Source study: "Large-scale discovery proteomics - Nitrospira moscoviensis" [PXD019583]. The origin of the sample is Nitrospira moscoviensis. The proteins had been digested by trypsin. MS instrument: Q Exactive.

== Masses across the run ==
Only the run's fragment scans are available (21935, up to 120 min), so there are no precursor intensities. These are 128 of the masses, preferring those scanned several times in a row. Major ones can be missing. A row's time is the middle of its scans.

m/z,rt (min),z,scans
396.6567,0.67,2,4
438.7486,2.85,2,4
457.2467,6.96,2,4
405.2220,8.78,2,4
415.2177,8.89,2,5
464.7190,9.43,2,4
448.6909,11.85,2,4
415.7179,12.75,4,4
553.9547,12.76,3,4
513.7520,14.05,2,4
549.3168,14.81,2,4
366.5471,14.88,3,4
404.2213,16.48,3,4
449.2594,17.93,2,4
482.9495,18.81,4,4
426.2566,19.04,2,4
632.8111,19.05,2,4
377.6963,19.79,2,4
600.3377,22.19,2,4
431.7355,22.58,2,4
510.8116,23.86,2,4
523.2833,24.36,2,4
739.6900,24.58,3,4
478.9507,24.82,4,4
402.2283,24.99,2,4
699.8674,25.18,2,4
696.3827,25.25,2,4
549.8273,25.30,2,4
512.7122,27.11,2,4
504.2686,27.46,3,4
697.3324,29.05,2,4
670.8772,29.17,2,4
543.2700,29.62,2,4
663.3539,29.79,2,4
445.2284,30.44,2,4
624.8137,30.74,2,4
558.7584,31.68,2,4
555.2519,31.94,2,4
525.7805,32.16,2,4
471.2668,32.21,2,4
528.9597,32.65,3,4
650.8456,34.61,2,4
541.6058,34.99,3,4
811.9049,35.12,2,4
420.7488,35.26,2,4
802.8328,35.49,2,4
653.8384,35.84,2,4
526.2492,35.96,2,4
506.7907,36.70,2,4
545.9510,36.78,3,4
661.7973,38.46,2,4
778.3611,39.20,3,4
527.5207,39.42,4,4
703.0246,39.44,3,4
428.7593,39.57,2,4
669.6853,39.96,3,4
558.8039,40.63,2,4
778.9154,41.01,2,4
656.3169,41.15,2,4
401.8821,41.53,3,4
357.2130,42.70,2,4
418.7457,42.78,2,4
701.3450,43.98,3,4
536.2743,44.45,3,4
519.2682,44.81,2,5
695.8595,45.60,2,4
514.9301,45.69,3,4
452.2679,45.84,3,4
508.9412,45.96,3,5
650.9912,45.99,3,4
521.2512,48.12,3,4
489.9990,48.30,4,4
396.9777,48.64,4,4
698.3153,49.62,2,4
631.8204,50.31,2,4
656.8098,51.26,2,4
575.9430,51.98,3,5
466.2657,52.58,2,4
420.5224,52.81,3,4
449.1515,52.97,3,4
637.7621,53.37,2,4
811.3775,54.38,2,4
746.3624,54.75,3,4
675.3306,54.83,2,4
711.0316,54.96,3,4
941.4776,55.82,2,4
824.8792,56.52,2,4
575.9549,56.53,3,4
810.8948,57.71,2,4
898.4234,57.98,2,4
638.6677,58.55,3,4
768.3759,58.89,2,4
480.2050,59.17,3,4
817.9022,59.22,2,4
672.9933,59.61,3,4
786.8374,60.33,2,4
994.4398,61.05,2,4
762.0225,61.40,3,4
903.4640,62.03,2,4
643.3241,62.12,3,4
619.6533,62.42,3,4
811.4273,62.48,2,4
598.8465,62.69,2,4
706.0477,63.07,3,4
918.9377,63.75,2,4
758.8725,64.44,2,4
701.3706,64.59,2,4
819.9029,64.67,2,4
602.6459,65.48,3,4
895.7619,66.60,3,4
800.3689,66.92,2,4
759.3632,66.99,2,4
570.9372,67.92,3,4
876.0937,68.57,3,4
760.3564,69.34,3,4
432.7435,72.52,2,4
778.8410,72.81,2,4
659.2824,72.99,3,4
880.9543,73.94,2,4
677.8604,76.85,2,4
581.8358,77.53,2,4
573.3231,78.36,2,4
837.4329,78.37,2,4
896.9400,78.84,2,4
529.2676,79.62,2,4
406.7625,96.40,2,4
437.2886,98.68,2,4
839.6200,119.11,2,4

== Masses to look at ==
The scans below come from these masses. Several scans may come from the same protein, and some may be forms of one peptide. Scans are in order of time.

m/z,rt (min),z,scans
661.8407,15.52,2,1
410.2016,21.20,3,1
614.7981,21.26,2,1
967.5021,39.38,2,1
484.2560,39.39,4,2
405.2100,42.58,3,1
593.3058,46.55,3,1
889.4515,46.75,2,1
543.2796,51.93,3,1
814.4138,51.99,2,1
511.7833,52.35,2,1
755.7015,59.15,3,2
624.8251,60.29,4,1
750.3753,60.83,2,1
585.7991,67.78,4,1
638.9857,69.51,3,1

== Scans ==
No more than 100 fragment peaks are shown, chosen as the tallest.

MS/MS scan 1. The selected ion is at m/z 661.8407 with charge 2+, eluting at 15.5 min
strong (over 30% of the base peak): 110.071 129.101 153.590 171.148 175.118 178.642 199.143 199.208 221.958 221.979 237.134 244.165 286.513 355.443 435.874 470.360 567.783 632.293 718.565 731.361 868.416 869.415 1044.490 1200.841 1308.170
Best match: VVANAHVASPSDR - 0.90
Source protein: Anthranilate synthase component 1 (trpE, A0A0K2GCN8)
Peak assignments: 110.071 H immonium | 171.148 a2+ | 175.118 y1+ | 199.143 b2+ | 632.293 y6+ | 731.361 y7+ | 868.416 y8+ | 869.415 y8+ isotope

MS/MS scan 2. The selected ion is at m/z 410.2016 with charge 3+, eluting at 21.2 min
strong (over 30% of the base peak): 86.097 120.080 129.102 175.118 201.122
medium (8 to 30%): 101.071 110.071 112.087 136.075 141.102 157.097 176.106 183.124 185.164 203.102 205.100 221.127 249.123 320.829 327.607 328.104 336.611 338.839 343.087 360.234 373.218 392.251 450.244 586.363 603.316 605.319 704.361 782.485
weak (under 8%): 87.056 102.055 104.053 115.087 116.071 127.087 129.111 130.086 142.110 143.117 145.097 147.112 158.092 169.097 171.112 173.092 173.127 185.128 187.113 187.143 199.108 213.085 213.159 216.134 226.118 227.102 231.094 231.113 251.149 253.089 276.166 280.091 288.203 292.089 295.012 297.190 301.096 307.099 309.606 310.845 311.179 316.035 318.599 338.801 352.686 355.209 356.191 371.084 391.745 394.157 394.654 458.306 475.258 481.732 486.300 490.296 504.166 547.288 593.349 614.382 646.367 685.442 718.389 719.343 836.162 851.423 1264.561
Best match: FTEFTQDGKR - 0.99
Source protein: Uncharacterized protein (NITMOv2_0433, A0A0K2G7L6)
Peak assignments: 101.071 Q immonium | 102.055 E immonium | 112.087 R-NH3 immonium | 120.080 F immonium | 129.111 R immonium | 158.092 y1-NH3+ | 175.118 y1+ | 221.127 a2+ | 231.113 b2-H2O+ | 249.123 b2+ | 352.686 y6++ | 360.234 y3+ | 475.258 y4+ | 481.732 y8-H2O++ | 603.316 y5+ | 704.361 y6+ | 851.423 y7+

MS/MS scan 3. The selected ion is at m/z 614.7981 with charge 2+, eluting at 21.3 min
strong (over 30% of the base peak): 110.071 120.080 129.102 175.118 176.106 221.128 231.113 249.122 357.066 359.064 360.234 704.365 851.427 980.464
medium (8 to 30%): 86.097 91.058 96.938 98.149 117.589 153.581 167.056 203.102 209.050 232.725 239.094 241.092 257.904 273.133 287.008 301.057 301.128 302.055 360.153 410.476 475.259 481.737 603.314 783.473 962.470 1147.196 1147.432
Same neutral mass as scan 2, in a different charge state and at about the same time. Shared peaks include scan 2's b2+, y1+, y3+, y4+, y5+, y6+ and y7+.
Best match: FTEFTQDGKR - 0.99
Source protein: Uncharacterized protein (NITMOv2_0433, A0A0K2G7L6)
Peak assignments: 120.080 F immonium | 175.118 y1+ | 221.128 a2+ | 231.113 b2-H2O+ | 249.122 b2+ | 360.153 b3-H2O+ | 360.234 y3+ | 475.259 y4+ | 481.737 y8-H2O++ | 603.314 y5+ | 704.365 y6+ | 851.427 y7+ | 962.470 y8-H2O+ | 980.464 y8+

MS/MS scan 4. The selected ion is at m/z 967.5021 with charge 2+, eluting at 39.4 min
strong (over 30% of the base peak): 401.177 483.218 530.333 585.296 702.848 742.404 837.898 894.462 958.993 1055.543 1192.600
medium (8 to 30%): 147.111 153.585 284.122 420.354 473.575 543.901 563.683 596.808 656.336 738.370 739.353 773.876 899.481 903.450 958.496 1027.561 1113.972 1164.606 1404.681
Best match: REDAIATGLQHPDAAQLK - 0.99
Source protein: RND efflux system, membrane fusion protein (NITMOv2_0024, A0A0K2G6A9)
Peak assignments: 147.111 y1+ | 284.122 int PDA | 401.177 b3+ | 483.218 int PDAAQ | 530.333 y5+ | 585.296 b5+ | 596.808 b11++ | 656.336 b6+ | 702.848 b13++ | 738.370 b14++ | 742.404 y7+ | 773.876 b15++ | 837.898 b16++ | 894.462 b17++ | 958.496 precursor-H2O++ | 958.993 precursor-NH3++ | 1055.543 b10+ | 1164.606 a11+ | 1192.600 b11+ | 1404.681 b13+

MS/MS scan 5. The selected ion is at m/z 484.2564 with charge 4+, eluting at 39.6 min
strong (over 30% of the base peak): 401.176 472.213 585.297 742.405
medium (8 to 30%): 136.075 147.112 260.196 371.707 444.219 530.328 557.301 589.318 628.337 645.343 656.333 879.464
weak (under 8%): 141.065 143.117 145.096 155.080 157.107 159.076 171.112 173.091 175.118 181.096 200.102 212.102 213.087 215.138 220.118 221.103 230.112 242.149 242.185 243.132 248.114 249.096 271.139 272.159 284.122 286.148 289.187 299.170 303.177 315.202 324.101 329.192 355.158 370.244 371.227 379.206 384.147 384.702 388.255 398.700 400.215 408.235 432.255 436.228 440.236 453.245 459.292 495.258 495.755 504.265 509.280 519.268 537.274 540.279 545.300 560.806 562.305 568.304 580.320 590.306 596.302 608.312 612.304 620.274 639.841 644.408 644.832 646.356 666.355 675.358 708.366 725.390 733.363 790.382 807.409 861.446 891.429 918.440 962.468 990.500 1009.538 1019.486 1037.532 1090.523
The same neutral mass as scan 4, at another charge and at about the same time. Recurring here: that scan's b3+, b5+, b6+, y1+, y5+ and y7+.
Best match: REDAIATGLQHPDAAQLK - 0.99
Source protein: RND efflux system, membrane fusion protein (NITMOv2_0024, A0A0K2G6A9)
Peak assignments: 141.065 int TG-H2O | 143.117 int GL-CO | 145.096 int AT-CO | 147.112 y1+ | 155.080 int AT-H2O | 159.076 int TG | 171.112 int GL | 173.091 int AT | 200.102 int AQ | 212.102 int ATG-H2O | 213.087 int PD | 230.112 int ATG | 242.149 int LQ | 242.185 y2-H2O+ | 260.196 y2+ | 271.139 int AAQ | 272.159 int TGL | 284.122 int PDA | 286.148 b2+ | 299.170 int GLQ | 355.158 int PDAA | 370.244 y3-H2O+ | 371.227 y3-NH3+ | 371.707 y7++ | 379.206 int LQH | 384.147 b3-NH3+ | 388.255 y3+ | 398.700 b8-H2O++ | 400.215 int TGLQ | 401.176 b3+ | 436.228 int GLQH | 440.236 y8++ | 444.219 a4+ | 459.292 y4+ | 472.213 b4+ | 495.258 y9-H2O++ | 495.755 y9-NH3++ | 504.265 y9++ | 519.268 b10-H2O++ | 530.328 y5+ | 557.301 a5+ | 560.806 y10++ | 585.297 b5+ | 589.318 y11++ | 596.302 int PDAAQL | 628.337 a6+ | 639.841 y12++ | 645.343 precursor+++ | 656.333 b6+ | 666.355 y13-H2O++ | 675.358 y13++ | 742.405 y7+ | 861.446 y8-H2O+ | 879.464 y8+ | 990.500 y9-NH3+ | 1037.532 b10-H2O+

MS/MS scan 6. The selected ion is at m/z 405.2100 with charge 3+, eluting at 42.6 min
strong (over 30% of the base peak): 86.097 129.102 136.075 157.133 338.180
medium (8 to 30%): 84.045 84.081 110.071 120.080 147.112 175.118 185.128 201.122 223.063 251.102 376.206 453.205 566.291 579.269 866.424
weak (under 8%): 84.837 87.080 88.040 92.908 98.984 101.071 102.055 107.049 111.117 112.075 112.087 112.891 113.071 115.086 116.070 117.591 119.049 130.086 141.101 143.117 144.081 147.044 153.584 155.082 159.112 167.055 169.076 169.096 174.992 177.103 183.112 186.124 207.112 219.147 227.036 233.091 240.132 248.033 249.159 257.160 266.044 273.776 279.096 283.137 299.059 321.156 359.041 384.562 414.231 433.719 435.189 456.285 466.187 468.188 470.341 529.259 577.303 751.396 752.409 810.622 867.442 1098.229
Best match: ALYDGKLDYR - 0.99
Source protein: 1-(5-phosphoribosyl)-5-[(5-phosphoribosylamino)methylideneamino] imidazole-4-carboxamide isomerase (hisA, A0A0K2G9K1)
Peak assignments: 84.081 K-NH3 immonium | 86.097 L/I immonium | 88.040 D immonium | 112.087 R-NH3 immonium | 136.075 Y immonium | 157.133 a2+ | 175.118 y1+ | 185.128 b2+ | 186.124 int GK | 251.102 int YD-CO | 279.096 int YD | 321.156 y2-NH3+ | 338.180 y2+ | 376.206 y6++ | 414.231 int DGKL | 433.719 y7++ | 435.189 y3-H2O+ | 453.205 y3+ | 566.291 y4+ | 751.396 y6+ | 866.424 y7+

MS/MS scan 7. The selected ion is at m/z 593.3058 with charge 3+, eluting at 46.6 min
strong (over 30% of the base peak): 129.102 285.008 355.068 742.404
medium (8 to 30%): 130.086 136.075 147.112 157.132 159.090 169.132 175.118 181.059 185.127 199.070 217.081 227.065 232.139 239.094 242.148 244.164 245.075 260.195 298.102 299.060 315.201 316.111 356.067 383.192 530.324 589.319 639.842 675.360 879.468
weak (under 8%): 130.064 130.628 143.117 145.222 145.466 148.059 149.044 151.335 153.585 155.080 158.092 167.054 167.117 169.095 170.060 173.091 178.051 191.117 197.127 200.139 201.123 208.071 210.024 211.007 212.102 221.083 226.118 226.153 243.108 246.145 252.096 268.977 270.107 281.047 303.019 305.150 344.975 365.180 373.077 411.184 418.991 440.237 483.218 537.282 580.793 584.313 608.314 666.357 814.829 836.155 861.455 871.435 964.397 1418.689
Against scan 4, this peptide measures about 156.09 Da lighter. The peaks in common include scan 4's y1+, y5+ and y7+. Moved by the same mass: scan 4's b3+ to 245.075 (b2+ here).
Best match: EDAIATGLQHPDAAQLK - 0.99
Source protein: RND efflux system, membrane fusion protein (NITMOv2_0024, A0A0K2G6A9)
Peak assignments: 129.102 y1-H2O+ | 130.086 y1-NH3+ | 147.112 y1+ | 217.081 a2+ | 227.065 b2-H2O+ | 245.075 b2+ | 260.195 y2+ | 298.102 b3-H2O+ | 316.111 b3+ | 411.184 b4-H2O+ | 440.237 y8++ | 483.218 int PDAAQ | 530.324 y5+ | 589.319 y11++ | 639.842 y12++ | 666.357 y13-H2O++ | 675.360 y13++ | 742.404 y7+ | 861.455 y8-H2O+ | 879.468 y8+

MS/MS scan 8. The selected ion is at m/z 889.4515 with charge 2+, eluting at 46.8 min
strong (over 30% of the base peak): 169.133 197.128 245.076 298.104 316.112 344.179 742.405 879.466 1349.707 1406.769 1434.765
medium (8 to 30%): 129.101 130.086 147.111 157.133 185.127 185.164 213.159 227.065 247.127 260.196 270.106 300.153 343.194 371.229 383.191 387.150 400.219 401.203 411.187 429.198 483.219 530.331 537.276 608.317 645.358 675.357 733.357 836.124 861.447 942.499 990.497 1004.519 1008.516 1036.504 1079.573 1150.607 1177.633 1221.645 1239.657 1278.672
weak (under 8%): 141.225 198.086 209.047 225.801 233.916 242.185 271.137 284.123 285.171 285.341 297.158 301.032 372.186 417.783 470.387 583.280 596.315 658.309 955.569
Same neutral mass as scan 7, in a different charge state and at about the same time. The peaks in common include scan 7's b2+, b3+, y1+, y2+, y5+, y7+, y8+ and y13++.
Best match: EDAIATGLQHPDAAQLK - 0.99
Source protein: RND efflux system, membrane fusion protein (NITMOv2_0024, A0A0K2G6A9)
Peak assignments: 129.101 y1-H2O+ | 130.086 y1-NH3+ | 147.111 y1+ | 157.133 int AI-CO | 185.127 int AI | 227.065 b2-H2O+ | 242.185 y2-H2O+ | 245.076 b2+ | 260.196 y2+ | 271.137 int AAQ | 284.123 int PDA | 298.104 b3-H2O+ | 300.153 int DAI | 316.112 b3+ | 343.194 int IATG | 371.229 y3-NH3+ | 400.219 int TGLQ | 401.203 a4+ | 411.187 b4-H2O+ | 429.198 b4+ | 483.219 int PDAAQ | 530.331 y5+ | 583.280 b6-H2O+ | 645.358 y6+ | 658.309 b7+ | 675.357 y13++ | 742.405 y7+ | 861.447 y8-H2O+ | 879.466 y8+ | 990.497 y9-NH3+ | 1036.504 b10+ | 1177.633 y11+ | 1278.672 y12+ | 1349.707 y13+

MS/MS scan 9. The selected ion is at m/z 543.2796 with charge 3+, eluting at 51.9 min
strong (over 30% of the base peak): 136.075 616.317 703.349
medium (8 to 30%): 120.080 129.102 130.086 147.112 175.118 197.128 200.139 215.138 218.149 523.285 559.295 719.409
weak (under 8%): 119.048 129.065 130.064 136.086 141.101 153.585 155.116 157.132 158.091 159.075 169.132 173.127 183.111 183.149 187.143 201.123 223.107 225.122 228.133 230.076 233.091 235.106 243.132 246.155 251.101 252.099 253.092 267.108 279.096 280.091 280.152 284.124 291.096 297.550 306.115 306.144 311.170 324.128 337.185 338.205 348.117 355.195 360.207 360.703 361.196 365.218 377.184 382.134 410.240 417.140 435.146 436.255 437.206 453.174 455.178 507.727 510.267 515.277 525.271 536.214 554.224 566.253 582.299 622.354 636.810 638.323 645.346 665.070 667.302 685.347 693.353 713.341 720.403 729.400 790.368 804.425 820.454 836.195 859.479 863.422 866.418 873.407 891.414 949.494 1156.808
Best match: EILADHETPVSAFAK - 0.99
Source protein: Anthranilate synthase component 1 (trpE, A0A0K2GCN8)
Peak assignments: 120.080 F immonium | 129.102 y1-H2O+ | 130.086 y1-NH3+ | 147.112 y1+ | 183.111 y3++ | 200.139 y2-H2O+ | 201.123 y2-NH3+ | 215.138 a2+ | 218.149 y2+ | 225.122 b2-H2O+ | 243.132 b2+ | 306.144 int SAF | 324.128 int ADH | 338.205 b3-H2O+ | 355.195 int PVSA | 360.207 y7++ | 365.218 y3+ | 382.134 int DHE | 436.255 y4+ | 453.174 int ADHE | 523.285 y5+ | 622.354 y6+ | 636.810 y12++ | 693.353 y13++ | 719.409 y7+ | 790.368 b7-H2O+ | 820.454 y8+ | 891.414 b8-H2O+ | 949.494 y9+

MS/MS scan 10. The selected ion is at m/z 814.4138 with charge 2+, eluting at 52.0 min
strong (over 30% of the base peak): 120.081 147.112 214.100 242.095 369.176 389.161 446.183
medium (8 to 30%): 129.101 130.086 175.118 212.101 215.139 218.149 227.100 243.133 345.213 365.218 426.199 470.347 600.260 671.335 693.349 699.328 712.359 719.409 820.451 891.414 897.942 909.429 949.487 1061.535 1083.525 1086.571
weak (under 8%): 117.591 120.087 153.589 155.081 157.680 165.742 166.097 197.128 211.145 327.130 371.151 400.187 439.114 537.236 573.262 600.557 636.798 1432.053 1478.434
The same neutral mass as scan 9, at another charge and at about the same time. Recurring here: scan 9's b2+, y1+, y2+, y3+, y7+, y8+, y9+ and y13++.
Best match: EILADHETPVSAFAK - 0.99
Source protein: Anthranilate synthase component 1 (trpE, A0A0K2GCN8)
Peak assignments: 120.081 F immonium | 129.101 y1-H2O+ | 130.086 y1-NH3+ | 147.112 y1+ | 215.139 a2+ | 218.149 y2+ | 243.133 b2+ | 365.218 y3+ | 693.349 y13++ | 719.409 y7+ | 820.451 y8+ | 891.414 b8-H2O+ | 909.429 b8+ | 949.487 y9+ | 1086.571 y10+

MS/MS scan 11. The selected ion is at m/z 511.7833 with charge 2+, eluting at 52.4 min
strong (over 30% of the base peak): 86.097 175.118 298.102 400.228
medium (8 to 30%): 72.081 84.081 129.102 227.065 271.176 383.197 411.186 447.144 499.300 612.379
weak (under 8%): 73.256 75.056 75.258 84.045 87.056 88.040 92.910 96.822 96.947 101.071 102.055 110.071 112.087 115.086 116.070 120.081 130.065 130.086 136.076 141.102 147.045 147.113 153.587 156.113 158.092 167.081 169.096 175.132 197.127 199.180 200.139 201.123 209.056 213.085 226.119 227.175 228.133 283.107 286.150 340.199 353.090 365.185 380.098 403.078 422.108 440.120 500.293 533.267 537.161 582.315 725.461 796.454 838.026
Best match: EN(-17.03)AILVPQR - 0.75
Source protein: RND efflux system, membrane fusion protein (NITMOv2_0024, A0A0K2G6A9), if the peptide is right
Peak assignments: 72.081 V immonium | 84.045 E-H2O immonium | 86.097 L/I immonium | 101.071 Q immonium | 102.055 a1+ | 112.087 R-NH3 immonium | 158.092 y1-NH3+ | 175.118 y1+ | 197.127 int VP | 199.180 int IL-CO | 209.056 b2-H2O+ | 226.119 int PQ | 227.065 b2+ | 227.175 int IL | 286.150 y2-NH3+ | 298.102 b3+ | 400.228 y3+ | 411.186 b4+ | 499.300 y4+ | 612.379 y5+ | 725.461 y6+

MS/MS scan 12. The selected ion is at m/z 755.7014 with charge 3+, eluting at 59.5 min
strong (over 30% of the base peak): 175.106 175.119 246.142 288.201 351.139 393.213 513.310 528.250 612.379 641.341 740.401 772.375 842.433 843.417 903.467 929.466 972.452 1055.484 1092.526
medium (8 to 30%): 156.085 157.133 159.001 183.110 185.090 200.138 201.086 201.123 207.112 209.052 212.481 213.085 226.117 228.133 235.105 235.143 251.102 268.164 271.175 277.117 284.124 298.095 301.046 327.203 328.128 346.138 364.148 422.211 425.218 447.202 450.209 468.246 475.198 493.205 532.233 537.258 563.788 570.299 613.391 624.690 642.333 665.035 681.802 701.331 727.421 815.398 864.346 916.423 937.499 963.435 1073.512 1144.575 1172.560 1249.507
Best match: LRQGDMAAETVYSDDVPAVAR picked at isotope +1 - 0.99
Source protein: 1-(5-phosphoribosyl)-5-[(5-phosphoribosylamino)methylideneamino] imidazole-4-carboxamide isomerase (hisA, A0A0K2G9K1)
Peak assignments: 175.119 y1+ | 183.110 int TV-H2O | 201.086 int AE | 201.123 int TV | 251.102 int YS | 268.164 int VPA | 422.211 b8++ | 513.310 y5+ | 528.250 b10-H2O++ | 537.258 b10++ | 570.299 b5+ | 612.379 y6+ | 701.331 b6+ | 727.421 y7+ | 772.375 b7+ | 842.433 y8+ | 843.417 b8+ | 916.423 b17-NH3++ | 929.466 y9+ | 972.452 b9+ | 1055.484 b10-H2O+ | 1073.512 b10+ | 1092.526 y10+ | 1144.575 a11+ | 1172.560 b11+

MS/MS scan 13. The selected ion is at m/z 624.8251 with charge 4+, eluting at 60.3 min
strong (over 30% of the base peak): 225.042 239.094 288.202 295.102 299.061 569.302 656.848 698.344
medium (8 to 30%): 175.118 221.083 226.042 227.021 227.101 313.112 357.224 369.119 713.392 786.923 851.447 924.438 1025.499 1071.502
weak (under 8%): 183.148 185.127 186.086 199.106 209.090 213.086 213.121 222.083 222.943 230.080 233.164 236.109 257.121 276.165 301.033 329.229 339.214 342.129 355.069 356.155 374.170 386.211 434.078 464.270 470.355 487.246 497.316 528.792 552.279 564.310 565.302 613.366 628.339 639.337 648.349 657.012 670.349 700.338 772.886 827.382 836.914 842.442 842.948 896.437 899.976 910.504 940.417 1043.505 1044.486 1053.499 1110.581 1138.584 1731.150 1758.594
Best match: RTVPDEPEFIGQAEASRPVEIR - 0.99
Source protein: RND efflux system, membrane fusion protein (NITMOv2_0024, A0A0K2G6A9)
Peak assignments: 175.118 y1+ | 186.086 int GQ | 199.106 int EP-CO | 209.090 int EP-H2O | 213.086 int PD | 227.101 int EP | 288.202 y2+ | 329.229 a3+ | 339.214 b3-H2O+ | 342.129 int PDE | 357.224 b3+ | 374.170 int PEF | 464.270 y8++ | 528.792 y9++ | 552.279 b5-NH3+ | 564.310 y10++ | 569.302 b5+ | 613.366 y5+ | 628.339 y11++ | 656.848 y12++ | 670.349 a6+ | 698.344 b6+ | 713.392 y13++ | 786.923 y14++ | 842.442 y15-H2O++ | 842.948 y15-H2O++ isotope | 851.447 y15++ | 899.976 y16++ | 910.504 y8-NH3+ | 924.438 b8+ | 1043.505 a9+ | 1053.499 b9-H2O+ | 1071.502 b9+ | 1110.581 y10-NH3+

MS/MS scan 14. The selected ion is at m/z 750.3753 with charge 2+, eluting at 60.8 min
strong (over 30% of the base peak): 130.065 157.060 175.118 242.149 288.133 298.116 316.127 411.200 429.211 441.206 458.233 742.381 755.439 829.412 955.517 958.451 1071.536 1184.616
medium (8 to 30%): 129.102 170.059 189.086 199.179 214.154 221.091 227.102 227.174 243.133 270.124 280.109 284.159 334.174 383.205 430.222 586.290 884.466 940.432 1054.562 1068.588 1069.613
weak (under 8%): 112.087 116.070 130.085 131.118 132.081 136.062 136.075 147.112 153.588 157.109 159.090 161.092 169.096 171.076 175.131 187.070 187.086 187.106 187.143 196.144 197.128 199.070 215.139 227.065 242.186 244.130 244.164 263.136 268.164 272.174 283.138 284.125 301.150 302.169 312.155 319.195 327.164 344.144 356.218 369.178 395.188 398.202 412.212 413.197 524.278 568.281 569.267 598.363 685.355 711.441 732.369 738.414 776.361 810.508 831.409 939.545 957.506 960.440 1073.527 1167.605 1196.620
Best match: EWIIESGVQPGER - 0.99
Source protein: RND efflux system, membrane fusion protein (NITMOv2_0024, A0A0K2G6A9)
Peak assignments: 112.087 R-NH3 immonium | 157.109 y1-H2O+ | 159.090 W immonium | 175.118 y1+ | 187.070 int GE | 199.179 int II-CO | 215.139 int IE-CO | 227.174 int II | 243.133 int IE | 283.138 int QPG | 284.125 int PGE | 288.133 a2+ | 298.116 b2-H2O+ | 316.127 b2+ | 334.174 y6-H2O++ | 356.218 int IIE | 411.200 b3-H2O+ | 429.211 b3+ | 441.206 y4-NH3+ | 458.233 y4+ | 524.278 b4-H2O+ | 568.281 y5-H2O+ | 569.267 y5-NH3+ | 586.290 y5+ | 685.355 y6+ | 742.381 y7+ | 829.412 y8+ | 958.451 y9+ | 1071.536 y10+ | 1184.616 y11+

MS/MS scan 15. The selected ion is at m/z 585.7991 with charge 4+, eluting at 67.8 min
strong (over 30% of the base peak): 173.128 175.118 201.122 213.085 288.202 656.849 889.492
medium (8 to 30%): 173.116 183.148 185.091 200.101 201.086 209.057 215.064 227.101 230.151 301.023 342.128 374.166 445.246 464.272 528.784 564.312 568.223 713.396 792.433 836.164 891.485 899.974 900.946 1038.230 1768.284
Compared with scan 13, the neutral mass is about 156.10 Da lighter. The peaks in common include that scan's y1+, y2+, y8++, y9++, y10++, y12++, y13++ and y16++. Shifted by that mass: scan 13's b3+ to 201.122 (b2+ here).
Best match: TVPDEPEFIGQAEASRPVEIR - 0.90
Source protein: RND efflux system, membrane fusion protein (NITMOv2_0024, A0A0K2G6A9)
Peak assignments: 173.128 a2+ | 175.118 y1+ | 185.091 int PD-CO | 200.101 int QA | 201.086 int AE | 201.122 b2+ | 213.085 int PD | 227.101 int EP | 288.202 y2+ | 342.128 int PDE | 464.272 y8++ | 528.784 y9++ | 564.312 y10++ | 568.223 int PDEPE | 656.849 y12++ | 713.396 y13++ | 899.974 y16++

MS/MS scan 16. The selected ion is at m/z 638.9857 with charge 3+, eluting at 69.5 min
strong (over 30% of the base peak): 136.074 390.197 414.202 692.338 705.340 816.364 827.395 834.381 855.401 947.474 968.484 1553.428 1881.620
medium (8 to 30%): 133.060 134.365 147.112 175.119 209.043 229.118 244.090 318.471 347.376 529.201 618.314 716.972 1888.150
Best match: IDHGPTAYLLESVEGGEK - 0.99
Source protein: Anthranilate synthase component 1 (trpE, A0A0K2GCN8)
Peak assignments: 136.074 Y immonium | 147.112 y1+ | 229.118 b2+ | 244.090 int EGG | 390.197 y4+ | 618.314 y6+ | 692.338 b7+ | 705.340 y7+ | 816.364 y8-H2O+ | 834.381 y8+ | 855.401 b8+ | 947.474 y9+ | 968.484 b9+

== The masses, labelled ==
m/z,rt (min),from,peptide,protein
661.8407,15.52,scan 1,VVANAHVASPSDR,trpE
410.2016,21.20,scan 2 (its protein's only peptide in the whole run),FTEFTQDGKR,Uncharacterized protein (A0A0K2G7L6) (rests on one peptide)
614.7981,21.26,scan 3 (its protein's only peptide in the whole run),FTEFTQDGKR,Uncharacterized protein (A0A0K2G7L6) (rests on one peptide)
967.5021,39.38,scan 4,REDAIATGLQHPDAAQLK,"RND efflux system, membrane fusion protein (A0A0K2G6A9)"
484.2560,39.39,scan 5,REDAIATGLQHPDAAQLK,"RND efflux system, membrane fusion protein (A0A0K2G6A9)"
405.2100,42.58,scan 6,ALYDGKLDYR,hisA
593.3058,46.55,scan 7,EDAIATGLQHPDAAQLK,"RND efflux system, membrane fusion protein (A0A0K2G6A9)"
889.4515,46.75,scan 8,EDAIATGLQHPDAAQLK,"RND efflux system, membrane fusion protein (A0A0K2G6A9)"
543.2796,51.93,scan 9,EILADHETPVSAFAK,trpE
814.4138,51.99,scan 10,EILADHETPVSAFAK,trpE
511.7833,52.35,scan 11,EN(-17.03)AILVPQR (uncertain),"RND efflux system, membrane fusion protein (A0A0K2G6A9), if the peptide is right"
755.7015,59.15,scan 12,LRQGDMAAETVYSDDVPAVAR picked at isotope +1,hisA
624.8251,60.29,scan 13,RTVPDEPEFIGQAEASRPVEIR,"RND efflux system, membrane fusion protein (A0A0K2G6A9)"
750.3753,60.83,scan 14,EWIIESGVQPGER,"RND efflux system, membrane fusion protein (A0A0K2G6A9)"
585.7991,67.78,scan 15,TVPDEPEFIGQAEASRPVEIR,"RND efflux system, membrane fusion protein (A0A0K2G6A9)"
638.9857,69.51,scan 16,IDHGPTAYLLESVEGGEK,trpE

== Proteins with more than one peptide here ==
- Scans 1, 9, 10 and 16: 3 peptides of Anthranilate synthase component 1 (trpE, A0A0K2GCN8). These scans cover residues 28-60 and 173-185 of its 498 residues.
- Scans 4, 5, 7, 8, 13, 14 and 15: 5 peptides of RND efflux system, membrane fusion protein (NITMOv2_0024, A0A0K2G6A9). These scans cover residues 53-74, 231-248 and 350-362 of its 415 residues. Scan 11 may belong here too.
- Scans 6 and 12: 2 peptides of 1-(5-phosphoribosyl)-5-[(5-phosphoribosylamino)methylideneamino] imidazole-4-carboxamide isomerase (hisA, A0A0K2G9K1). These scans cover residues 17-37 and 223-232 of its 240 residues.